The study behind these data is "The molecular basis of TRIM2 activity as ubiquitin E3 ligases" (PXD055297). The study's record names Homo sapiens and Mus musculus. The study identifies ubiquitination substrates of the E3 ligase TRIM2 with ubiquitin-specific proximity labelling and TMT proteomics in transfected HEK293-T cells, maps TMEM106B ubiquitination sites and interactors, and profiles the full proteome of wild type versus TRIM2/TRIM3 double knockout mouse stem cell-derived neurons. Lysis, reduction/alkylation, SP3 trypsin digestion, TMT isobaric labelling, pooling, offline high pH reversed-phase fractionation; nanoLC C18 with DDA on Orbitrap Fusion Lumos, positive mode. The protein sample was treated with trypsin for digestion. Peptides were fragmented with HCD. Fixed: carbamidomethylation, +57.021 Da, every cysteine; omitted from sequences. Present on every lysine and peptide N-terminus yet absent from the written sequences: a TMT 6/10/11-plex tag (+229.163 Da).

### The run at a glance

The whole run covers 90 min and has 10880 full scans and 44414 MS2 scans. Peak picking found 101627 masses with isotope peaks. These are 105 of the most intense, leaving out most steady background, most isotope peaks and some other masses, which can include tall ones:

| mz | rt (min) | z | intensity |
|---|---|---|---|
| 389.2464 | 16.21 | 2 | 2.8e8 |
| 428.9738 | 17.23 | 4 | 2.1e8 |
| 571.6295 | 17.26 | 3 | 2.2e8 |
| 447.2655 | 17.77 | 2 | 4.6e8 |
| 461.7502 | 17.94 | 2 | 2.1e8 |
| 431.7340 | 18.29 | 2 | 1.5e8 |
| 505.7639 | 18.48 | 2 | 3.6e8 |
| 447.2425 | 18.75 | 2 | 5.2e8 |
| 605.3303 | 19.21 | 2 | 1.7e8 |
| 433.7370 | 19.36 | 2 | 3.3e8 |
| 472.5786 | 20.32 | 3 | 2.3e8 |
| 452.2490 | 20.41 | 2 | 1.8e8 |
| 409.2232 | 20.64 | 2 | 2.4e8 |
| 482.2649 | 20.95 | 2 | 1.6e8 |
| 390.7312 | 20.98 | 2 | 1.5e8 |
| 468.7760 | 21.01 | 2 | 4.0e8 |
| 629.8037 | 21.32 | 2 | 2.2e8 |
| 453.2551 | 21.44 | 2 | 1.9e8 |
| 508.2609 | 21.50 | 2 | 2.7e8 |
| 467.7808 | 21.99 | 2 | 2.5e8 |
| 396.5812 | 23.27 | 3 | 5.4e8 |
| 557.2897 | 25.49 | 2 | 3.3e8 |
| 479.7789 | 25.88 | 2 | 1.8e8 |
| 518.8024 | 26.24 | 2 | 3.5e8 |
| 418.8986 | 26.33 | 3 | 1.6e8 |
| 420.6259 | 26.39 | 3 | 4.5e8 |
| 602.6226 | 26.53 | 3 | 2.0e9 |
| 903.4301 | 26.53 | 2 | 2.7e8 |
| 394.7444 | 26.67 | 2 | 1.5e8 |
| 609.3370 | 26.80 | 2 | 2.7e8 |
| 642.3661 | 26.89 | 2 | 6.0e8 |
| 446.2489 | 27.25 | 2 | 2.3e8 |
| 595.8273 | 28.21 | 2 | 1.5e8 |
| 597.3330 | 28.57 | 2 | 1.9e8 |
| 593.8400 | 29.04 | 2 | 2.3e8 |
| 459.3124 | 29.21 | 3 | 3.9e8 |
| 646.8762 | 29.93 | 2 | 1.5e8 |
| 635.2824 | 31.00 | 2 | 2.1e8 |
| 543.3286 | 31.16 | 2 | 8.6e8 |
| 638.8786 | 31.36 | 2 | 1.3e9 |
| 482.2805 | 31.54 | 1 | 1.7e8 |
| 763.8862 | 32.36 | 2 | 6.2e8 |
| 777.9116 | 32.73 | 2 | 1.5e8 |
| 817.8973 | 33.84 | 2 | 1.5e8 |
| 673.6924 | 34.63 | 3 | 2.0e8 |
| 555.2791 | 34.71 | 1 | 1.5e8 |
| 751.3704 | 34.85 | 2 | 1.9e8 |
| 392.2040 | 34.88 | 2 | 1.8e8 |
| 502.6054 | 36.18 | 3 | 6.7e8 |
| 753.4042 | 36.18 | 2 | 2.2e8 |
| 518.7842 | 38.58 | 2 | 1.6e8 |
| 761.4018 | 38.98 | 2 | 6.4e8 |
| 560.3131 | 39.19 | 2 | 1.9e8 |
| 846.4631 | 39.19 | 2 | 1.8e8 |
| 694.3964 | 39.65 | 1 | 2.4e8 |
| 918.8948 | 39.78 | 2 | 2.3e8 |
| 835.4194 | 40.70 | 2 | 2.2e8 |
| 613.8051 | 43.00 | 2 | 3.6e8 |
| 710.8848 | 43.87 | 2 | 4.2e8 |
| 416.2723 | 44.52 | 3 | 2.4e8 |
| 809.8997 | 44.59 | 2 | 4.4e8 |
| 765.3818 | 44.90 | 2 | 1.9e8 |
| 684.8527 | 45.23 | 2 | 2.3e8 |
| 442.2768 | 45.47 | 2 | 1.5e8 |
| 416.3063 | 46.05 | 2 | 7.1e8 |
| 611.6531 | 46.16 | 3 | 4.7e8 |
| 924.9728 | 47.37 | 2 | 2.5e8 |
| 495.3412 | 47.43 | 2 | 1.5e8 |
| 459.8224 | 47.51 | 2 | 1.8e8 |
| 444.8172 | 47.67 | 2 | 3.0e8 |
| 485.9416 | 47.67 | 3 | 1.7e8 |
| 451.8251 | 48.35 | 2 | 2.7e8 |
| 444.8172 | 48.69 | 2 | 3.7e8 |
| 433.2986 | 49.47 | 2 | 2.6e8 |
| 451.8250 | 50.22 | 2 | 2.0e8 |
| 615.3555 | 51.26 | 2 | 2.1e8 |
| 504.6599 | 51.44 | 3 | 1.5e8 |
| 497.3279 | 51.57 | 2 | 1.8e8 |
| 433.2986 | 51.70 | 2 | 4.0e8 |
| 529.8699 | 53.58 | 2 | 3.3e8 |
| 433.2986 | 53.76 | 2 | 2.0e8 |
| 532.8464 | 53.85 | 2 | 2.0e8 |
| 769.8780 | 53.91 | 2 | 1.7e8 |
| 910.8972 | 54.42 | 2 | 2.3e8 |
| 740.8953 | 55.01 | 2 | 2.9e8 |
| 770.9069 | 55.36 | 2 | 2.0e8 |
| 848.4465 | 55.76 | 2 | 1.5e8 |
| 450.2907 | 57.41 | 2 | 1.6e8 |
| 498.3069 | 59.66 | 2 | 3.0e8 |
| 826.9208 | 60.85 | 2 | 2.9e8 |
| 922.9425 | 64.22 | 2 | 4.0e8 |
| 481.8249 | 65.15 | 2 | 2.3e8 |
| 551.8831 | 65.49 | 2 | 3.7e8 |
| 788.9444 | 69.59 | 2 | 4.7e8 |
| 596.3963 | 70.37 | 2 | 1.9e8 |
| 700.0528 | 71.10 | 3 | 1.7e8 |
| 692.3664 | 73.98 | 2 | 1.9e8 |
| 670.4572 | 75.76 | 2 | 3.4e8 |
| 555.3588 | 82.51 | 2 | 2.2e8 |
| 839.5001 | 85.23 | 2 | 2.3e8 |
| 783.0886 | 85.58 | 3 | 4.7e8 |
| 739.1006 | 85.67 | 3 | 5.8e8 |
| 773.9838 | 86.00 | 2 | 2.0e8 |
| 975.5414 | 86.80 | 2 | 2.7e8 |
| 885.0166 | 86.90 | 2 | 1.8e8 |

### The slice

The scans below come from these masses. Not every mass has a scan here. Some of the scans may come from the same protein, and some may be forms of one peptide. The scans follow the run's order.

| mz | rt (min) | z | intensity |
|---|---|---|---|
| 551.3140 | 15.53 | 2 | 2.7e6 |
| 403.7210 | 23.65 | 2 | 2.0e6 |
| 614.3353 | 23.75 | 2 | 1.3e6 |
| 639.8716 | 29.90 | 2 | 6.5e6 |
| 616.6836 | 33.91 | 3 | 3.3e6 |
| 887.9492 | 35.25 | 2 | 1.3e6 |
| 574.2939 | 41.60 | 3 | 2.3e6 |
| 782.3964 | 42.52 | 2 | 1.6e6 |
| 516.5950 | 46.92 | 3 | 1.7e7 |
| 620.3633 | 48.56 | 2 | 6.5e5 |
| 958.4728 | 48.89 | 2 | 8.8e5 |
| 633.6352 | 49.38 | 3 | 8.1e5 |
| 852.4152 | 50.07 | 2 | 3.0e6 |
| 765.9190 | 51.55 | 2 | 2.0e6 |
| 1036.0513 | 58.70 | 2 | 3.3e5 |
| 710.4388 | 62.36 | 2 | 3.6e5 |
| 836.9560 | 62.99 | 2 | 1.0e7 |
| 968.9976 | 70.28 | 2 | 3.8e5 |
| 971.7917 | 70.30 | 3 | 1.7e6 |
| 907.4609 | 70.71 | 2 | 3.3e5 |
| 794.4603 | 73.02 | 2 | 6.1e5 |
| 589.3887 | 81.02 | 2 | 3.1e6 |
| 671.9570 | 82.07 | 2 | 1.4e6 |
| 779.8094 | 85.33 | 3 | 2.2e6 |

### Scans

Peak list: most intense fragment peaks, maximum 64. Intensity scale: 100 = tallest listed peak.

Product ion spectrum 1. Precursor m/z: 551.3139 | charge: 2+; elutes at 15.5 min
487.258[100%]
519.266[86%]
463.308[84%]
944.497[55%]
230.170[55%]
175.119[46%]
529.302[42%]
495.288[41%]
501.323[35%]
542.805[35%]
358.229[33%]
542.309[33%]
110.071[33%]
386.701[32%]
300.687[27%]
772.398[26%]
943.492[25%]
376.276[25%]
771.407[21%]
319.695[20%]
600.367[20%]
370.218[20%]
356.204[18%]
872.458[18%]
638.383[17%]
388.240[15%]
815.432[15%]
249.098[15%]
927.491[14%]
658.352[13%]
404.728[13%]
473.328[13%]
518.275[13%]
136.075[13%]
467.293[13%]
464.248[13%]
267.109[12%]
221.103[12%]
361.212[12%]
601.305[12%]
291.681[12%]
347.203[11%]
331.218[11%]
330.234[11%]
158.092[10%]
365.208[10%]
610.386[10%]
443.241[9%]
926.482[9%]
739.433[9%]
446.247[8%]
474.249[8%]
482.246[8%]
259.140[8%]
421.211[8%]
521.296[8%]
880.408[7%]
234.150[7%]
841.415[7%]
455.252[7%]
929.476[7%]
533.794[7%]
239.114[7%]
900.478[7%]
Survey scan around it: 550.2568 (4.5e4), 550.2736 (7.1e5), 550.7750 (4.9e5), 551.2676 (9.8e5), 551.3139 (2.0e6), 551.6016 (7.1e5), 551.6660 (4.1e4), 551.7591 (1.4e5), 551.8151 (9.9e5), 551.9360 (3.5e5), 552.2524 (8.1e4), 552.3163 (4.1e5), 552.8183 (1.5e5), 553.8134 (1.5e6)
First choice: TGIHTSTR
ID confidence: 99%
Competing matches: none in contention
Protein: U4/U6 small nuclear ribonucleoprotein Prp3 (Prpf3, Q922U1)
Fragment ions: 110.071 immonium H, 158.092 y1-NH3, 175.119 y1, 230.170 tag ion, 259.140 y2-NH3, 319.695 b4^2+, 331.218 b1, 361.212 b5-H2O^2+, 370.218 b5^2+, 388.240 b2, 404.728 b6-H2O^2+, 455.252 b7-H2O^2+, 464.248 y4, 473.328 a3, 501.323 b3, 542.309 precursor-H2O^2+, 542.805 precursor-NH3^2+, 601.305 y5, 610.386 a4, 638.383 b4, 739.433 b5, 771.407 y7

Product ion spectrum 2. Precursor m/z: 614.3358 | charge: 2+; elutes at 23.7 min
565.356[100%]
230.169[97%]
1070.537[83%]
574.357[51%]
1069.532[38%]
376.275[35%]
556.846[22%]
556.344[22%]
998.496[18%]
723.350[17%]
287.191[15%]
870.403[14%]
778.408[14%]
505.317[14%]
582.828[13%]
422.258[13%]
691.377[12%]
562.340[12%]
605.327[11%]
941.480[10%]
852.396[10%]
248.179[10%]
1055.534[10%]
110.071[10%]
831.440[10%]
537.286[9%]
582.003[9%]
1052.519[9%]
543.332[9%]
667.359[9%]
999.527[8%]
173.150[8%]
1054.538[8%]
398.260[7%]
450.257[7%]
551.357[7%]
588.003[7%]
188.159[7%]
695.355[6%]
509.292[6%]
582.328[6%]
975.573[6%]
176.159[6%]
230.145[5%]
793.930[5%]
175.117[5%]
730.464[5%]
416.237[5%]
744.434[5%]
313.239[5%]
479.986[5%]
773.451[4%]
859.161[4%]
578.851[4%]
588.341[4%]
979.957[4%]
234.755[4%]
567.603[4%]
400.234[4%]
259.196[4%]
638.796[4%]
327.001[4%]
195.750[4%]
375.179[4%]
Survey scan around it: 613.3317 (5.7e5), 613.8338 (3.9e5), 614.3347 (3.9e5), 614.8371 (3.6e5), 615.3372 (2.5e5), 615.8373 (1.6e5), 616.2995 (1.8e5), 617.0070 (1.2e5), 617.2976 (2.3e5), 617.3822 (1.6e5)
First choice: GYSGEEK
ID confidence: 98%
Competing matches: none in contention
Protein: Tyrosine-protein phosphatase non-receptor type 5 (Ptpn5, P54830)
Fragment ions: 230.169 tag ion, 259.196 a1, 287.191 b1, 376.275 y1, 422.258 a2, 450.257 b2, 505.317 y2, 509.292 a3, 537.286 b3, 605.327 precursor-H2O^2+, 691.377 y4, 695.355 a5, 723.350 b5, 778.408 y5, 852.396 b6, 941.480 y6

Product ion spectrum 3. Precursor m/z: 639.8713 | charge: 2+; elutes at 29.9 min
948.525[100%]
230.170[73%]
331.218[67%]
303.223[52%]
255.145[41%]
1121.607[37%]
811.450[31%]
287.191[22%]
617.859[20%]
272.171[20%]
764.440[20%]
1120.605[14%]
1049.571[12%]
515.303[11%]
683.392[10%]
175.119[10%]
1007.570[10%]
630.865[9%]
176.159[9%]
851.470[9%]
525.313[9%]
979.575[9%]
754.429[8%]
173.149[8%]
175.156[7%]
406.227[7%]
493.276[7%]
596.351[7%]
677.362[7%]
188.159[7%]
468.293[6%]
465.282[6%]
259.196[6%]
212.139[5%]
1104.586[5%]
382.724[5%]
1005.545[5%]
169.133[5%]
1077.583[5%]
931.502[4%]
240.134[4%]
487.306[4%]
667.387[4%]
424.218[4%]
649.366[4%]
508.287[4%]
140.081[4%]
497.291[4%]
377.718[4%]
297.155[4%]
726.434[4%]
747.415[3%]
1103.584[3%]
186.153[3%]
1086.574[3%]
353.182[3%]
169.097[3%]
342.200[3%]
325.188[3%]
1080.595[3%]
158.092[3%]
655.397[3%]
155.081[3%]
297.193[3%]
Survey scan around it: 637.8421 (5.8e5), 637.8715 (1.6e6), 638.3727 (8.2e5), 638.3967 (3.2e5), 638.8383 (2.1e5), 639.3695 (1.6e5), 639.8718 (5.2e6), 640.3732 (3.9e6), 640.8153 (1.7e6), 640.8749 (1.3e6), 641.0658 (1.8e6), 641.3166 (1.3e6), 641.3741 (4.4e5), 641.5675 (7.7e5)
First choice: TPSPAAGPVPR
ID confidence: 99%
Competing matches: none in contention
Protein: Inactive phospholipase C-like protein 2 (Plcl2, Q8K394)
Fragment ions: 155.081 internal GP, 158.092 y1-NH3, 169.097 internal PA, 175.119 y1, 230.170 tag ion, 240.134 internal PAA, 255.145 y2-NH3, 272.171 y2, 297.155 internal PAAG, 303.223 a1, 325.188 internal AGPV, 331.218 b1, 353.182 internal PSPA, 382.724 y8^2+, 424.218 internal PSPAA, 468.293 y4, 487.306 a3, 493.276 internal PAAGPV, 497.291 b3-H2O, 508.287 y5-NH3, 515.303 b3, 525.313 y5, 596.351 y6, 630.865 precursor-H2O^2+, 655.397 a5, 667.387 y7, 683.392 b5, 726.434 a6, 747.415 y8-NH3, 754.429 b6, 764.440 y8, 811.450 b7, 851.470 y9, 931.502 y10-NH3, 948.525 y10, 979.575 a9, 1007.570 b9

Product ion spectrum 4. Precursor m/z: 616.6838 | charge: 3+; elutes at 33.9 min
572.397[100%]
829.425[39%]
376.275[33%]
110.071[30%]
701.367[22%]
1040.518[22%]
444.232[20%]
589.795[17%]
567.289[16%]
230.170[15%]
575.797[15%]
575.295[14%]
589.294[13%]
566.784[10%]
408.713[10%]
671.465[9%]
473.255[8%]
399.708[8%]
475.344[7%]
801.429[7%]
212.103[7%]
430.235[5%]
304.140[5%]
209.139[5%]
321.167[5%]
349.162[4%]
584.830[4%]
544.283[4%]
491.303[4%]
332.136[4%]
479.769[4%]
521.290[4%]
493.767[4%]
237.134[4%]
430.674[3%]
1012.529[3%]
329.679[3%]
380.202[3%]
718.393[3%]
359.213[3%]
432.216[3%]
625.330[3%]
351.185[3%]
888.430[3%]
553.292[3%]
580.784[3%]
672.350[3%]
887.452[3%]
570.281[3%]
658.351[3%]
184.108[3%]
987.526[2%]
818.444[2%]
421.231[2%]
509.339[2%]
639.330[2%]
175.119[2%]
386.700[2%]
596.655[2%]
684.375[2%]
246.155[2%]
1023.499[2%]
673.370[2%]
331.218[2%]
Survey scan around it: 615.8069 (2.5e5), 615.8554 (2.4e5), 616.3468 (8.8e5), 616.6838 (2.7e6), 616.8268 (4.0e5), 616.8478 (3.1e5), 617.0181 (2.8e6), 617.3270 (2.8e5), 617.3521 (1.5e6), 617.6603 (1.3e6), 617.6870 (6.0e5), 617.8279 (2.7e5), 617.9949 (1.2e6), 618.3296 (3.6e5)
First choice: ENVEQPNHVPVK
ID confidence: 99%
Competing matches: none in contention
Protein: Inactive phospholipase C-like protein 2 (Plcl2, Q8K394)
Fragment ions: 110.071 immonium H, 184.108 internal PN-CO, 209.139 internal HV-CO, 212.103 internal PN, 230.170 tag ion, 237.134 internal HV, 331.218 a1, 349.162 internal PNH, 359.213 b1, 376.275 y1, 473.255 b2, 475.344 y2, 572.397 y3, 580.784 b8-NH3^2+, 589.294 b8^2+, 589.795 b8^2+ M+1, 671.465 y4, 673.370 a4, 701.367 b4, 801.429 a5, 829.425 b5, 1012.529 a7, 1023.499 b7-NH3, 1040.518 b7

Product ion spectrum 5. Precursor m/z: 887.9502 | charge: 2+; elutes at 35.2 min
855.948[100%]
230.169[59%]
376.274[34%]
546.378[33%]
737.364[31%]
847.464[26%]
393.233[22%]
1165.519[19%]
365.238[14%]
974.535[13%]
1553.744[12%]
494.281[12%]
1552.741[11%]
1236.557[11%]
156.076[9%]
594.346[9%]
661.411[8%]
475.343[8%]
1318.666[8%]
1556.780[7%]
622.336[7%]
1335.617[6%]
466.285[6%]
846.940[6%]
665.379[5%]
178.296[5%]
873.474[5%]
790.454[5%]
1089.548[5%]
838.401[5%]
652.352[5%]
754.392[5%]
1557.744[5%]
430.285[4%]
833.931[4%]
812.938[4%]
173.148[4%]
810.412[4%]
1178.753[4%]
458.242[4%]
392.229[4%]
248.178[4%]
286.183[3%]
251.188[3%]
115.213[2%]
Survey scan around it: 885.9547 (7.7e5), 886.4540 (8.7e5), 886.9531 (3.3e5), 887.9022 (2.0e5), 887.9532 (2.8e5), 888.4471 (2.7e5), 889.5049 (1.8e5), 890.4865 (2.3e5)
First choice: YTQDTM(+15.99)EDAVK
ID confidence: 99%
Competing matches: none in contention
Protein: von Willebrand factor A domain-containing protein 5A (Vwa5a, Q99KC8)
Fragment ions: 230.169 tag ion, 365.238 a1, 376.274 y1, 393.233 b1, 466.285 a2, 475.343 y2, 494.281 b2, 546.378 y3, 594.346 a3, 622.336 b3, 661.411 y4, 737.364 b4, 790.454 y5, 810.412 a5, 838.401 b5, 855.948 precursor-CH4SO^2+, 974.535 y7-CH4SO, 1165.519 b8-CH4SO, 1236.557 b9-CH4SO, 1318.666 y10-CH4SO, 1335.617 b10-CH4SO

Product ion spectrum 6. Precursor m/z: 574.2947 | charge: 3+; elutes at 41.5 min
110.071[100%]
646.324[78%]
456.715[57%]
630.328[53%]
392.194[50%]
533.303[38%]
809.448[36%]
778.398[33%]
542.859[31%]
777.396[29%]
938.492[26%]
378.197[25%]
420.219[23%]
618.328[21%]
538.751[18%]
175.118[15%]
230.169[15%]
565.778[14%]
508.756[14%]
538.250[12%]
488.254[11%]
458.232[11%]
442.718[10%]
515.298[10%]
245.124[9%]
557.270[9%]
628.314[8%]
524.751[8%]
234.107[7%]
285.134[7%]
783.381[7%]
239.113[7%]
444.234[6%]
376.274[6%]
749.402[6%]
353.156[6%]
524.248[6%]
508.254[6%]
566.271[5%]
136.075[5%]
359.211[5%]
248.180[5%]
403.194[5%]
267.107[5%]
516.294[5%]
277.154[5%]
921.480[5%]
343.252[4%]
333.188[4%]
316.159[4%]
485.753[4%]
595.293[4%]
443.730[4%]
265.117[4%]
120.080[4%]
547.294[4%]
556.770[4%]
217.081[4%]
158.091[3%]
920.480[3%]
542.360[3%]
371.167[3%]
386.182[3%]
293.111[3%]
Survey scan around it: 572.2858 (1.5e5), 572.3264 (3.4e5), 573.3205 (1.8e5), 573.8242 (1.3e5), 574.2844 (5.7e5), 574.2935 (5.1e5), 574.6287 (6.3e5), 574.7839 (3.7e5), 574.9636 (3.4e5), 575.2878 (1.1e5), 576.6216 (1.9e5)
First choice: EESAHEYLLSASR
ID confidence: 99%
Competing matches: none in contention
Protein: Tyrosine-protein phosphatase non-receptor type 5 (Ptpn5, P54830)
Fragment ions: 110.071 immonium H, 136.075 immonium Y, 158.091 y1-NH3, 175.118 y1, 217.081 internal ES, 230.169 tag ion, 239.113 internal HE-CO, 245.124 y2-NH3, 265.117 internal EY-CO, 267.107 internal HE, 277.154 internal YL, 293.111 internal EY, 316.159 y3-NH3, 333.188 y3, 359.211 b1, 392.194 b5^2+, 403.194 y4-NH3, 420.219 y4, 456.715 b6^2+, 488.254 b2, 533.303 y5, 538.250 b7^2+, 547.294 a3, 557.270 b3-H2O, 618.328 a4, 628.314 b4-H2O, 646.324 b4, 783.381 b5, 809.448 y7, 920.480 y8-H2O, 938.492 y8

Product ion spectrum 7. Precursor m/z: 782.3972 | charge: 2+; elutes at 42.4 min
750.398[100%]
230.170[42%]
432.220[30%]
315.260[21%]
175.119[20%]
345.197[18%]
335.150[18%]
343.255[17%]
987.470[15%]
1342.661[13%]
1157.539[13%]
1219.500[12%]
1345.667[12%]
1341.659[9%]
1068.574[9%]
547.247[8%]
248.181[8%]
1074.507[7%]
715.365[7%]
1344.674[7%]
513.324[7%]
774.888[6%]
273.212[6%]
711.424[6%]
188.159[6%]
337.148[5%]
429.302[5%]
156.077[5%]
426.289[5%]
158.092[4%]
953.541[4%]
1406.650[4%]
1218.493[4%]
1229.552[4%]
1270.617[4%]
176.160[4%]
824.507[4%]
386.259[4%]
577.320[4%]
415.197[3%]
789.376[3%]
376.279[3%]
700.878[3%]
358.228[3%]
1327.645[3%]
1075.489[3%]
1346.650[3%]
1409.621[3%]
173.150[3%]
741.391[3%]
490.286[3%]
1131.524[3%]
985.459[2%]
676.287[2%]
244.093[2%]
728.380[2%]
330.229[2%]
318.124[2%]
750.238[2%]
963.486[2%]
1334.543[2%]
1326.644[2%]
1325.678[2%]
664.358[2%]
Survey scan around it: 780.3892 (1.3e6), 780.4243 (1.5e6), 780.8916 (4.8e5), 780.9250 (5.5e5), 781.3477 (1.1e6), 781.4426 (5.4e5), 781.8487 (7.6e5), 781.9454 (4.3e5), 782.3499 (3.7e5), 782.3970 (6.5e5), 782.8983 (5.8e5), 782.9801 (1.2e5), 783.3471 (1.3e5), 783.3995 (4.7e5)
First choice: LM(+15.99)SPTLEDQER
ID confidence: 99%
Competing matches: none in contention
Protein: Splicing factor 3B subunit 1 (Sf3b1, Q99NB9)
Fragment ions: 158.092 y1-NH3, 175.119 y1, 230.170 tag ion, 315.260 a1, 343.255 b1, 415.197 y3-NH3, 426.289 b2-CH4SO, 432.220 y3, 490.286 b2, 513.324 b3-CH4SO, 547.247 y4, 577.320 b3, 676.287 y5, 711.424 b5-CH4SO, 750.398 precursor-CH4SO^2+, 789.376 y6, 824.507 b6-CH4SO, 987.470 y8, 1068.574 b8-CH4SO, 1074.507 y9, 1157.539 y10-CH4SO, 1325.678 b10-CH4SO

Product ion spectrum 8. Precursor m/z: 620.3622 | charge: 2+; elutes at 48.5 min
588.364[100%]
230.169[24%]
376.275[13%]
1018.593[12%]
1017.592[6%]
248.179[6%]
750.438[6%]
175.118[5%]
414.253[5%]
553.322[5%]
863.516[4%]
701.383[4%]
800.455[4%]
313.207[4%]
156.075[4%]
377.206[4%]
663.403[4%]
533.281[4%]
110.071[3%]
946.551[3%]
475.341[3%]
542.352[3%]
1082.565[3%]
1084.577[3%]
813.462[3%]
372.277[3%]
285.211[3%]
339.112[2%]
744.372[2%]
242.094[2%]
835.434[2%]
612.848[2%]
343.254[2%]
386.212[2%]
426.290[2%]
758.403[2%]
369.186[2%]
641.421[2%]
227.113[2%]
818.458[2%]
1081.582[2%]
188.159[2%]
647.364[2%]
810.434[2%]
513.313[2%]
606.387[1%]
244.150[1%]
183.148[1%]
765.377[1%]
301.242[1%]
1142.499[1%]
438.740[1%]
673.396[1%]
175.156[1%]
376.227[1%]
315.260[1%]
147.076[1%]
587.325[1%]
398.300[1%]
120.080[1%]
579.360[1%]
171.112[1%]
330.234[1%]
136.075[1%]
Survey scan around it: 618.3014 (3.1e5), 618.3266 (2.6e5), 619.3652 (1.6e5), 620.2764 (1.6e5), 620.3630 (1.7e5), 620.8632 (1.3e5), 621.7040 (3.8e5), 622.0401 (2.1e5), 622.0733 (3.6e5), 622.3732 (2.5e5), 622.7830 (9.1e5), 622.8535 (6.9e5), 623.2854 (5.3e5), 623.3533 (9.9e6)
First choice: M(+15.99)LSGMVK
ID confidence: 90%
Competing matches: none in contention
Protein: Lysine--tRNA ligase (Kars1, Q99MN1)
Fragment ions: 230.169 tag ion, 376.275 y1, 377.206 b1, 426.290 b2-CH4SO, 475.341 y2, 588.364 precursor-CH4SO^2+, 606.387 y3, 663.403 y4, 701.383 b5-CH4SO, 750.438 y5, 765.377 b5, 800.455 b6-CH4SO, 863.516 y6

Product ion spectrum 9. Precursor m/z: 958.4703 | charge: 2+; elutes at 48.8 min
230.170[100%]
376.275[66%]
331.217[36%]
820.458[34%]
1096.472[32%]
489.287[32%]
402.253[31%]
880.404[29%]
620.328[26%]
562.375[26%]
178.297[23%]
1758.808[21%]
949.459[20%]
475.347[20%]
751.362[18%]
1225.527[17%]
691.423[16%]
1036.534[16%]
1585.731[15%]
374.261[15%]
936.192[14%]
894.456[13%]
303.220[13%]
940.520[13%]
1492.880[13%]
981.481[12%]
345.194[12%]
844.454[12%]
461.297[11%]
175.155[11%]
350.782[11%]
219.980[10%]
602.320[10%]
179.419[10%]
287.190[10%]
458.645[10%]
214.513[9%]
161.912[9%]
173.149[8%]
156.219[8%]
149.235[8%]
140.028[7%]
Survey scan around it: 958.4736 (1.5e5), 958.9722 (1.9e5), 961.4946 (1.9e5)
First choice: TASMMETDEESVK
ID confidence: 99%
Competing matches: none in contention
Protein: Solute carrier family 25 member 36 (Slc25a36, Q922G0)
Fragment ions: 230.170 tag ion, 303.220 a1, 331.217 b1, 374.261 a2, 376.275 y1, 402.253 b2, 461.297 a3, 475.347 y2, 489.287 b3, 562.375 y3, 602.320 b4-H2O, 620.328 b4, 691.423 y4, 751.362 b5, 820.458 y5, 880.404 b6, 949.459 precursor-H2O^2+, 1036.534 y7, 1096.472 b8, 1225.527 b9, 1585.731 y12

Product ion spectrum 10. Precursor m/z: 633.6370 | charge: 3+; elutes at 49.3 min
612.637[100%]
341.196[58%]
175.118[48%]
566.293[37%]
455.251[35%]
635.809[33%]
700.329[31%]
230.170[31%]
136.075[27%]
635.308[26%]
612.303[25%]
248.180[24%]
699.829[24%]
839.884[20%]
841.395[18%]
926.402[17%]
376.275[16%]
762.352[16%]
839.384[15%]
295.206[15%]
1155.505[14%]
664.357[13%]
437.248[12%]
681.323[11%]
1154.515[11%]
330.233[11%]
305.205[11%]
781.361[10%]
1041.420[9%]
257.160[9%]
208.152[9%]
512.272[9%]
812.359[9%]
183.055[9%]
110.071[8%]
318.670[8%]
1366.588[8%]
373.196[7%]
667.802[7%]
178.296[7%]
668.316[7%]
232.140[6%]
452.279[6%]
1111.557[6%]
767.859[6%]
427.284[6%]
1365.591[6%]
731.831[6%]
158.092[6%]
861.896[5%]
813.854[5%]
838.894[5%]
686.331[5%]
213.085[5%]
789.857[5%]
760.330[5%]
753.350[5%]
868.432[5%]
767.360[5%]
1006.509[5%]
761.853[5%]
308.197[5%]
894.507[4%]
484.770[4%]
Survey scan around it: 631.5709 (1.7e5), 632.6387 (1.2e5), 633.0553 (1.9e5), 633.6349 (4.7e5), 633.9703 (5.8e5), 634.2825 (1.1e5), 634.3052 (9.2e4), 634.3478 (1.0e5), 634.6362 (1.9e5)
First choice: M(+15.99)RPDIDNMDEYVR
ID confidence: 99%
Competing matches: none in contention
Protein: Splicing factor 3B subunit 1 (Sf3b1, Q99NB9)
Fragment ions: 136.075 immonium Y, 158.092 y1-NH3, 175.118 y1, 230.170 tag ion, 257.160 y2-NH3, 373.196 b4^2+, 437.248 y3, 566.293 y4, 612.303 precursor-CH4SO^3+, 681.323 y5, 731.831 b10^2+, 761.853 y12^2+, 812.359 y6, 926.402 y7, 1041.420 y8, 1154.515 y9, 1366.588 y11

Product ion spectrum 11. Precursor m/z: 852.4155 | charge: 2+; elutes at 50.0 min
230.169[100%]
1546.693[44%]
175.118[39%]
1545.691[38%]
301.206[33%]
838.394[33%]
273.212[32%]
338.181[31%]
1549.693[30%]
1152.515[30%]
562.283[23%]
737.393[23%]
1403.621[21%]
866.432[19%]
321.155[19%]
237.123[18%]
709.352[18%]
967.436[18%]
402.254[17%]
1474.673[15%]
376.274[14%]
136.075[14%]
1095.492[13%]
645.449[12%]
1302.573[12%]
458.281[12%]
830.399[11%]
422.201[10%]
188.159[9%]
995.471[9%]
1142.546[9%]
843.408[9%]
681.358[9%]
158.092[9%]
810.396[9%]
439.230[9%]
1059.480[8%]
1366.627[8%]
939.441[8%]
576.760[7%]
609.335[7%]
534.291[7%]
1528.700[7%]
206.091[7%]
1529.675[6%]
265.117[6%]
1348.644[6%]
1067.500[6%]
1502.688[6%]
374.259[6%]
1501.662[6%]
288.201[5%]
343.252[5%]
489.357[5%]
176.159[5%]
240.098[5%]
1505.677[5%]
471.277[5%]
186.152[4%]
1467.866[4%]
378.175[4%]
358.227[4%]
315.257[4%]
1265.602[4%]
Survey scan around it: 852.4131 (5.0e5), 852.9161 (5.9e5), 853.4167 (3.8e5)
First choice: ATCFEEQGITYR
ID confidence: 99%
Competing matches: none in contention
Protein: Tissue-type plasminogen activator (Plat, P11214)
Fragment ions: 136.075 immonium Y, 158.092 y1-NH3, 175.118 y1, 230.169 tag ion, 237.123 internal TY-CO, 265.117 internal TY, 273.212 a1, 301.206 b1, 321.155 y2-NH3, 338.181 y2, 374.259 a2, 402.254 b2, 422.201 y3-NH3, 439.230 y3, 534.291 a3, 562.283 b3, 609.335 y5, 681.358 a4, 709.352 b4, 737.393 y6, 810.396 a5, 838.394 b5, 843.408 precursor-H2O^2+, 866.432 y7, 939.441 a6, 967.436 b6, 995.471 y8, 1067.500 a7, 1095.492 b7, 1142.546 y9, 1152.515 b8, 1265.602 b9, 1302.573 y10, 1348.644 b10-H2O, 1403.621 y11

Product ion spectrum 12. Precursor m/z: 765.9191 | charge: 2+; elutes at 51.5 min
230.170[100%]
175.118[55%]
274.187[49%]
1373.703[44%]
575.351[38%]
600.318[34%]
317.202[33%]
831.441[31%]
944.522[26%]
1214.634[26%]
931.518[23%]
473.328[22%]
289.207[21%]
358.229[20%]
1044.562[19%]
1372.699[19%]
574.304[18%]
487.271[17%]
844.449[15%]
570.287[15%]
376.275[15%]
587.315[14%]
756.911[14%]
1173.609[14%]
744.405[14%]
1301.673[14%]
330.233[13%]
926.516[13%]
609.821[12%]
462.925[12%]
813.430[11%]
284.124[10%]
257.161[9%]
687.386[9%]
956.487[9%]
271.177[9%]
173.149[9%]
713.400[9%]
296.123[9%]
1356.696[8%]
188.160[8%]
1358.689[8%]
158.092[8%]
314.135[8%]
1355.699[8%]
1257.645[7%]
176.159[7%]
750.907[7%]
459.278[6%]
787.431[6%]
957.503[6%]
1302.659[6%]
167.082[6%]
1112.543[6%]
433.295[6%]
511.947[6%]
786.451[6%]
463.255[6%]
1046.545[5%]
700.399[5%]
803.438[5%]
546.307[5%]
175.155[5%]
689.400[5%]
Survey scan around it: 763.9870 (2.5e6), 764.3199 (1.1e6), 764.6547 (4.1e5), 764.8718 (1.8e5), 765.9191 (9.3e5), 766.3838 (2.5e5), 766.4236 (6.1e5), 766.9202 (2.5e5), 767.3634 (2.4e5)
First choice: QESLGSLPSEVR
ID confidence: 99%
Competing matches: none in contention
Protein: Zinc finger protein with KRAB and SCAN domains 3 (Zkscan3, Q91VW9)
Fragment ions: 158.092 y1-NH3, 175.118 y1, 230.170 tag ion, 257.161 y2-NH3, 274.187 y2, 296.123 internal PSE-H2O, 314.135 internal PSE, 330.233 a1, 358.229 b1, 459.278 a2, 487.271 b2, 546.307 a3, 570.287 y5-NH3, 574.304 b3, 587.315 y5, 687.386 b4, 700.399 y6, 744.405 b5, 756.911 precursor-H2O^2+, 787.431 y7, 813.430 b6-H2O, 831.441 b6, 844.449 y8, 926.516 b7-H2O, 944.522 b7, 1044.562 y10, 1173.609 y11, 1257.645 b10

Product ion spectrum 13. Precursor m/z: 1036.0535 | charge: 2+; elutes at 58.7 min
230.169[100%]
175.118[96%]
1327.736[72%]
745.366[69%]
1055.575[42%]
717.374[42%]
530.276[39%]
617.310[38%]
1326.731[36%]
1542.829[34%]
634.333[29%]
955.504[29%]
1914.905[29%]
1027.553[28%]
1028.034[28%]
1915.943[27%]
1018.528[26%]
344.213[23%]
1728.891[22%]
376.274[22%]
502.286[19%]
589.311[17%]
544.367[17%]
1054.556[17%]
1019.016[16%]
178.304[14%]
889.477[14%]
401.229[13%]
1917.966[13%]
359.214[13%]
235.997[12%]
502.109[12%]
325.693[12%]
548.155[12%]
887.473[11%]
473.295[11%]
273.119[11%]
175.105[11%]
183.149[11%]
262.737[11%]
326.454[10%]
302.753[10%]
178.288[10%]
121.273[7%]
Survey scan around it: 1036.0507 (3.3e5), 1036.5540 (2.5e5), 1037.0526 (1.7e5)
First choice: no confident match

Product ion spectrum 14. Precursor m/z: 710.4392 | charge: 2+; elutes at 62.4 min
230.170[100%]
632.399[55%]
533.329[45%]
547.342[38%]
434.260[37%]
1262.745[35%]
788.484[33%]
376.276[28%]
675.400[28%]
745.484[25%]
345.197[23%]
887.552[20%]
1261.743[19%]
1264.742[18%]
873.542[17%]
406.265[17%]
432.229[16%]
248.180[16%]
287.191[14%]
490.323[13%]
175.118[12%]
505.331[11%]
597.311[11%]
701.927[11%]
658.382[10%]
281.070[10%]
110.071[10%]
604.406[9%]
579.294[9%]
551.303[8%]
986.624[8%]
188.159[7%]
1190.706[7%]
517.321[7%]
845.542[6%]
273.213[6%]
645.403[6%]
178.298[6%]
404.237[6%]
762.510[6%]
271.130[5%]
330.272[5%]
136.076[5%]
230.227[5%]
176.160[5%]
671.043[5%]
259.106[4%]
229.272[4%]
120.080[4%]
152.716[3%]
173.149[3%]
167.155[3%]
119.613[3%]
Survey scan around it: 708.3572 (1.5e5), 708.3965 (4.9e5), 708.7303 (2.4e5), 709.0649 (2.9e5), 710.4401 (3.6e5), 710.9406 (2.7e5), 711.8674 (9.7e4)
First choice: GFVVLQGNK
ID confidence: 99%
Competing matches: none in contention
Protein: FERM domain-containing protein 5 (Frmd5, Q6P5H6)
Fragment ions: 120.080 immonium F, 230.170 tag ion, 287.191 b1, 376.276 y1, 406.265 a2, 434.260 b2, 490.323 y2, 505.331 a3, 533.329 b3, 547.342 y3, 604.406 a4, 632.399 b4, 675.400 y4, 701.927 precursor-NH3^2+, 745.484 b5, 788.484 y5, 845.542 a6, 873.542 b6, 887.552 y6, 986.624 y7

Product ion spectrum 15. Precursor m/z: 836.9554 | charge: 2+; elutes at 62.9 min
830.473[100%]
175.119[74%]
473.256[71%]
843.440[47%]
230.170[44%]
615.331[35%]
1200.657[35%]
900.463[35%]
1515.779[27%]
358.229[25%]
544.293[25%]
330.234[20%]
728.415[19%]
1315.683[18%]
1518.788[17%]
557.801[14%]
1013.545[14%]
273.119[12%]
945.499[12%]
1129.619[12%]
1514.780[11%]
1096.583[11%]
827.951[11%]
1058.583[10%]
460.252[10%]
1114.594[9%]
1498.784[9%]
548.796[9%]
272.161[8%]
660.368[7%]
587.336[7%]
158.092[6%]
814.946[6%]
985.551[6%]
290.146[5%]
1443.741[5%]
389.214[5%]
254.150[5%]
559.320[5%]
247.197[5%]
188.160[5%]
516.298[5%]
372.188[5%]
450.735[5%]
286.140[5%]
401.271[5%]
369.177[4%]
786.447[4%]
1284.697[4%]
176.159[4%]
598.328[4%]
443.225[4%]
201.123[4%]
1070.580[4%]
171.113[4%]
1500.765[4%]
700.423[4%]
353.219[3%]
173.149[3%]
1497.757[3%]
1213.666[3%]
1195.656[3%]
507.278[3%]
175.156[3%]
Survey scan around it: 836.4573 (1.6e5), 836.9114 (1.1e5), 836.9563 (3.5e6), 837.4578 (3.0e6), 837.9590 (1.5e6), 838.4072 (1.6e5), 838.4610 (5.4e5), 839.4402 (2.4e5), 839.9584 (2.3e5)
First choice: QDAALDGITVAVDR
ID confidence: 99%
Competing matches: none in contention
Protein: Synaptosomal-associated protein 47 (Snap47, Q8R570)
Fragment ions: 158.092 y1-NH3, 171.113 internal GI, 175.119 y1, 201.123 internal TV, 230.170 tag ion, 254.150 internal GIT-H2O, 272.161 internal GIT, 273.119 y2-NH3, 286.140 internal LDG, 290.146 y2, 330.234 a1, 358.229 b1, 372.188 y3-NH3, 389.214 y3, 443.225 y4-NH3, 460.252 y4, 473.256 b2, 516.298 a3, 544.293 b3, 559.320 y5, 587.336 a4, 615.331 b4, 660.368 y6, 700.423 a5, 728.415 b5, 827.951 precursor-H2O^2+, 830.473 y8, 843.440 b6, 900.463 b7, 945.499 y9, 985.551 a8, 1013.545 b8, 1058.583 y10, 1096.583 b9-H2O, 1114.594 b9, 1129.619 y11, 1195.656 b10-H2O, 1200.657 y12, 1213.666 b10, 1284.697 b11, 1315.683 y13, 1498.784 b13

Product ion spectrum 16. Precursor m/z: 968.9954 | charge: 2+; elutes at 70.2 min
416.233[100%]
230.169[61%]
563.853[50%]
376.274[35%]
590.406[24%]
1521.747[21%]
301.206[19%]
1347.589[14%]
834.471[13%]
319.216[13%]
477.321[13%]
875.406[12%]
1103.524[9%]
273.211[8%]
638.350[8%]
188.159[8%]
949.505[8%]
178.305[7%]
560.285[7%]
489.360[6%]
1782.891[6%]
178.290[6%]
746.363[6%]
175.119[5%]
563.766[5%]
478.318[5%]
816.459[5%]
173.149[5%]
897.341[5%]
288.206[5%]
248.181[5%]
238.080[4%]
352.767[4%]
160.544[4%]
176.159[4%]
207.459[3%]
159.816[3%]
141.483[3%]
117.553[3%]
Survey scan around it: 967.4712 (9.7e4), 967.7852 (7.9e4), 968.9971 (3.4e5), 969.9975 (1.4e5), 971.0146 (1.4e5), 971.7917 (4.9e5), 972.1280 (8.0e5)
First choice: AN(+0.98)GSWELDEDLTK
ID confidence: 99%
Competing matches: none in contention
Protein: von Willebrand factor A domain-containing protein 5A (Vwa5a, Q99KC8)
Fragment ions: 230.169 tag ion, 273.211 a1, 301.206 b1, 376.274 y1, 416.233 b2, 477.321 y2, 560.285 b4, 590.406 y3, 746.363 b5, 816.459 y5-H2O, 834.471 y5, 875.406 b6, 949.505 y6, 1103.524 b8, 1347.589 b10, 1521.747 y11

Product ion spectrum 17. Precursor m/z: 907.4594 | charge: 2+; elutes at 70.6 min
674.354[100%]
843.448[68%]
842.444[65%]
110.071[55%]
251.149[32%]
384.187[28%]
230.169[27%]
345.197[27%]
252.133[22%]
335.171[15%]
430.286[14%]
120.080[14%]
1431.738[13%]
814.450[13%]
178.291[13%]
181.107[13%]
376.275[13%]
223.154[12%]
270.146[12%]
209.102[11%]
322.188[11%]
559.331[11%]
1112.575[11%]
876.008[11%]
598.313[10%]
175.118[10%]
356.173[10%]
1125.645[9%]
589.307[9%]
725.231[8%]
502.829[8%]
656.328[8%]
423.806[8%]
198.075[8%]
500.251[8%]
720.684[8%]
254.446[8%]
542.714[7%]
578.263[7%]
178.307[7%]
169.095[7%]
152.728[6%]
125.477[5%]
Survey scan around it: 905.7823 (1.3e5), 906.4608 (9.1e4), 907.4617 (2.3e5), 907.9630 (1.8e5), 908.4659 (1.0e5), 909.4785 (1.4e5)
First choice: unassigned

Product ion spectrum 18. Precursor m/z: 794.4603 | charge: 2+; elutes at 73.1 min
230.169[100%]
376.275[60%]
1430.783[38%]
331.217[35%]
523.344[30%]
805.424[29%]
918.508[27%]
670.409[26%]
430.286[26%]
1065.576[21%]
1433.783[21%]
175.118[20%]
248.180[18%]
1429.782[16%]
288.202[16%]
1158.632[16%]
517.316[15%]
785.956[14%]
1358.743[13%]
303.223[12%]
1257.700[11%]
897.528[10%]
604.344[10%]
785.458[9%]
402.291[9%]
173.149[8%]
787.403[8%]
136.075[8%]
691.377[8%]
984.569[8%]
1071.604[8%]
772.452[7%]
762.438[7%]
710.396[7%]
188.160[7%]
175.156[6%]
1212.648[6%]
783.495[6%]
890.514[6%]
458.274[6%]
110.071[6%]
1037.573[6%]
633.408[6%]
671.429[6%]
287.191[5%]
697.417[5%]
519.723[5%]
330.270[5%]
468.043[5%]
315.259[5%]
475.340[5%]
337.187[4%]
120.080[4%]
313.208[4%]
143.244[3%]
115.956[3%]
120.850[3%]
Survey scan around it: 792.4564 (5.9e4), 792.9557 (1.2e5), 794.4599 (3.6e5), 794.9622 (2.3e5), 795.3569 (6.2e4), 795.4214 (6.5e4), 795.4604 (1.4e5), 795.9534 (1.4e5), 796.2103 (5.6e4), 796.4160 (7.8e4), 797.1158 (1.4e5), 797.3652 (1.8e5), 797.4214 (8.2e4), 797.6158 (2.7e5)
First choice: TVSSSNLFFK
ID confidence: 99%
Competing matches: none in contention
Protein: FERM domain-containing protein 5 (Frmd5, Q6P5H6)
Fragment ions: 120.080 immonium F, 230.169 tag ion, 303.223 a1, 331.217 b1, 376.275 y1, 402.291 a2, 430.286 b2, 517.316 b3, 523.344 y2, 604.344 b4, 670.409 y3, 691.377 b5, 783.495 y4, 785.458 precursor-H2O^2+, 785.956 precursor-H2O^2+ M+1, 805.424 b6, 890.514 a7, 918.508 b7, 984.569 y6, 1065.576 b8, 1071.604 y7, 1158.632 y8, 1212.648 b9, 1257.700 y9

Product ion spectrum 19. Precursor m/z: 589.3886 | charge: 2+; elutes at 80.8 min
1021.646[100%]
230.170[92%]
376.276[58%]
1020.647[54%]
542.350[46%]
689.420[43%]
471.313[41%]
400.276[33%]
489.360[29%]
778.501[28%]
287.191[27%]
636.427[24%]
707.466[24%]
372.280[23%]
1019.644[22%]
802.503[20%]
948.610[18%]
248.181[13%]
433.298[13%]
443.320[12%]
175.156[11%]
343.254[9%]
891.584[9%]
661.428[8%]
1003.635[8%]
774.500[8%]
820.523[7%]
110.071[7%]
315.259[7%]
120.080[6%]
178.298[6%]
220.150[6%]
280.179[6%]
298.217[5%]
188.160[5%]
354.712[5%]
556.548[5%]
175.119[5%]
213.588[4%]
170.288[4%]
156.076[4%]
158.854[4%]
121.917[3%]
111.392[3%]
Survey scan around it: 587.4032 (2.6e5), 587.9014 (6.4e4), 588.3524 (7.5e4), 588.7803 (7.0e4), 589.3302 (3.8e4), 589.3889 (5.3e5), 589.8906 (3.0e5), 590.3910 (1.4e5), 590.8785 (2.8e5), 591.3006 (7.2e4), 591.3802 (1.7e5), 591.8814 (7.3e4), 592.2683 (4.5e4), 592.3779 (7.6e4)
First choice: GLAAFLK
ID confidence: 99%
Competing matches: none in contention
Protein: Splicing factor 3B subunit 1 (Sf3b1, Q99NB9)
Fragment ions: 120.080 immonium F, 230.170 tag ion, 287.191 b1, 372.280 a2, 376.276 y1, 400.276 b2, 443.320 a3, 471.313 b3, 489.360 y2, 542.350 b4, 636.427 y3, 661.428 a5, 689.420 b5, 707.466 y4, 778.501 y5, 802.503 b6, 891.584 y6

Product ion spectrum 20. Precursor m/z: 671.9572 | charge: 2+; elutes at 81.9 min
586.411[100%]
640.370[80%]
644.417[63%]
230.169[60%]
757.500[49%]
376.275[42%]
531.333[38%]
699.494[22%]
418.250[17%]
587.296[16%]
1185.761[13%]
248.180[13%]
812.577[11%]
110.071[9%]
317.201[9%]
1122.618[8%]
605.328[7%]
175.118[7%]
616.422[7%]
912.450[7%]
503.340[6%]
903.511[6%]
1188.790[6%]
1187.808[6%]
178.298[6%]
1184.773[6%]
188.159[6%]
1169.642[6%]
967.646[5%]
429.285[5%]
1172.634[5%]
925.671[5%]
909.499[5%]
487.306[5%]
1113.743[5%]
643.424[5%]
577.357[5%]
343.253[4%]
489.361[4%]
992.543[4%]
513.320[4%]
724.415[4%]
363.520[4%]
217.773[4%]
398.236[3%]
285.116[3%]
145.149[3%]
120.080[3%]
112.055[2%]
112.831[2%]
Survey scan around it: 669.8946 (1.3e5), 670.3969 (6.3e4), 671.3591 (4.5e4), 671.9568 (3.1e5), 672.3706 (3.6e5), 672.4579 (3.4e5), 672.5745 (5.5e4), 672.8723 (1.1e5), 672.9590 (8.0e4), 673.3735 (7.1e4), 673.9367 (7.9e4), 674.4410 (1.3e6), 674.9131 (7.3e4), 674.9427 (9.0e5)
First choice: STLLLPIK
ID confidence: 99%
Competing matches: none in contention
Protein: Transmembrane protein 130 (Tmem130, Q6NXM3)
Fragment ions: 230.169 tag ion, 317.201 b1, 376.275 y1, 418.250 b2, 489.361 y2, 503.340 a3, 513.320 b3-H2O, 531.333 b3, 586.411 y3, 616.422 a4, 644.417 b4, 699.494 y4, 757.500 b5, 812.577 y5, 925.671 y6, 967.646 b7

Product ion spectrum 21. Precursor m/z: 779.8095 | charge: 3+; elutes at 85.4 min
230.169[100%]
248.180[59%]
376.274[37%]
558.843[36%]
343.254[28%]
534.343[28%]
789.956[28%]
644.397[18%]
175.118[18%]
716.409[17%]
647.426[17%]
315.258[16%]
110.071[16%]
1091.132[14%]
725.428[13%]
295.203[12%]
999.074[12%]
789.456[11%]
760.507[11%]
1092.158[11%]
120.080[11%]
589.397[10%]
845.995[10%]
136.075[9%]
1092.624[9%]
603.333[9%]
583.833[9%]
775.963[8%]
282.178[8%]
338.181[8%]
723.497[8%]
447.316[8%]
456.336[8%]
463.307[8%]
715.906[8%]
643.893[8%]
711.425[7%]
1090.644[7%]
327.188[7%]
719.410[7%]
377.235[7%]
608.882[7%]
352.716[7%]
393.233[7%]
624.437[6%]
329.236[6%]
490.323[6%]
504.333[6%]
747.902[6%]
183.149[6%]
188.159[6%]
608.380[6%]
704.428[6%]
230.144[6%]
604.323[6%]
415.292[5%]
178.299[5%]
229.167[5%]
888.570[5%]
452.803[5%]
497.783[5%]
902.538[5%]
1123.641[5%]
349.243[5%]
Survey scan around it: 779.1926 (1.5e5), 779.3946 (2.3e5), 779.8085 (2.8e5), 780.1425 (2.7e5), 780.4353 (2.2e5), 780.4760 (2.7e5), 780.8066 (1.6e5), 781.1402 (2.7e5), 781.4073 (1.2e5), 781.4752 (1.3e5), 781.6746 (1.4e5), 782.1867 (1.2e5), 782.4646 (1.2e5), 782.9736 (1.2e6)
First choice: FIGKPDVAYQLISAK
ID confidence: 99%
Competing matches: none in contention
Protein: Synaptosomal-associated protein 47 (Snap47, Q8R570)
Fragment ions: 120.080 immonium F, 136.075 immonium Y, 230.169 tag ion, 349.243 a1, 376.274 y1, 377.235 b1, 447.316 y2, 452.803 b4^2+, 490.323 b2, 534.343 y3, 558.843 b6^2+, 608.380 b7^2+, 608.882 b7^2+ M+1, 643.893 b8^2+, 647.426 y4, 725.428 b9^2+, 760.507 y5, 789.456 b10^2+, 845.995 b11^2+, 888.570 y6, 902.538 b12^2+

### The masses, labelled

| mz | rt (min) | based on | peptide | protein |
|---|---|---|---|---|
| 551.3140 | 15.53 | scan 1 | TGIHTSTR | Prpf3 |
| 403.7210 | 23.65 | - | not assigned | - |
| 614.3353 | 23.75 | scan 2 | GYSGEEK | Ptpn5 |
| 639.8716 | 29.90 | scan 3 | TPSPAAGPVPR | Plcl2 |
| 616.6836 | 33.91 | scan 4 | ENVEQPNHVPVK | Plcl2 |
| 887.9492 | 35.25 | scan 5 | YTQDTM(+15.99)EDAVK | Vwa5a |
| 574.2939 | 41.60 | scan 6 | EESAHEYLLSASR | Ptpn5 |
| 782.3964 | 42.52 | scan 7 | LM(+15.99)SPTLEDQER | Sf3b1 |
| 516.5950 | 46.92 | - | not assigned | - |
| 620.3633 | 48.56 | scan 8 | M(+15.99)LSGMVK | Kars1 |
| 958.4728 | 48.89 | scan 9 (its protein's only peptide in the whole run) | TASMMETDEESVK | Slc25a36 (rests on one peptide) |
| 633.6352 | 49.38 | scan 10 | M(+15.99)RPDIDNMDEYVR | Sf3b1 |
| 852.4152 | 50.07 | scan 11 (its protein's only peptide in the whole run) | ATCFEEQGITYR | Plat (rests on one peptide) |
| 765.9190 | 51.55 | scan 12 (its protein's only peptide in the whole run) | QESLGSLPSEVR | Zkscan3 (rests on one peptide) |
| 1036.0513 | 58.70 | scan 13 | not assigned | - |
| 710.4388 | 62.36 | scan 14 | GFVVLQGNK | Frmd5 |
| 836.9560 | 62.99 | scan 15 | QDAALDGITVAVDR | Snap47 |
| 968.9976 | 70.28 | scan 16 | AN(+0.98)GSWELDEDLTK | Vwa5a |
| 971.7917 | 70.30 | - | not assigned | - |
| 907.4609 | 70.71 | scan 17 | not assigned | - |
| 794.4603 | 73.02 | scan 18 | TVSSSNLFFK | Frmd5 |
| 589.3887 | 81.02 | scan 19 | GLAAFLK | Sf3b1 |
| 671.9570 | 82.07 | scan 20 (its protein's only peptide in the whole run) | STLLLPIK | Tmem130 (rests on one peptide) |
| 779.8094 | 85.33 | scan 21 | FIGKPDVAYQLISAK | Snap47 |

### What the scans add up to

- Scans 2 and 6: 2 peptides of Tyrosine-protein phosphatase non-receptor type 5 (Ptpn5, P54830). These scans cover residues 247-259 and 337-343 of its 541 residues.
- Scans 3 and 4: 2 peptides of Inactive phospholipase C-like protein 2 (Plcl2, Q8K394). These scans cover residues 85-95 and 600-611 of its 1128 residues.
- Scans 5 and 16: 2 peptides of von Willebrand factor A domain-containing protein 5A (Vwa5a, Q99KC8). These scans cover residues 345-355 and 697-709 of its 793 residues.
- Scans 7, 10 and 19: 3 peptides of Splicing factor 3B subunit 1 (Sf3b1, Q99NB9). These scans cover residues 539-549, 613-625 and 742-748 of its 1304 residues.
- Scans 14 and 18: 2 peptides of FERM domain-containing protein 5 (Frmd5, Q6P5H6). These scans cover residues 228-236 and 304-313 of its 517 residues.
- Scans 15 and 21: 2 peptides of Synaptosomal-associated protein 47 (Snap47, Q8R570). These scans cover residues 271-285 and 384-397 of its 413 residues.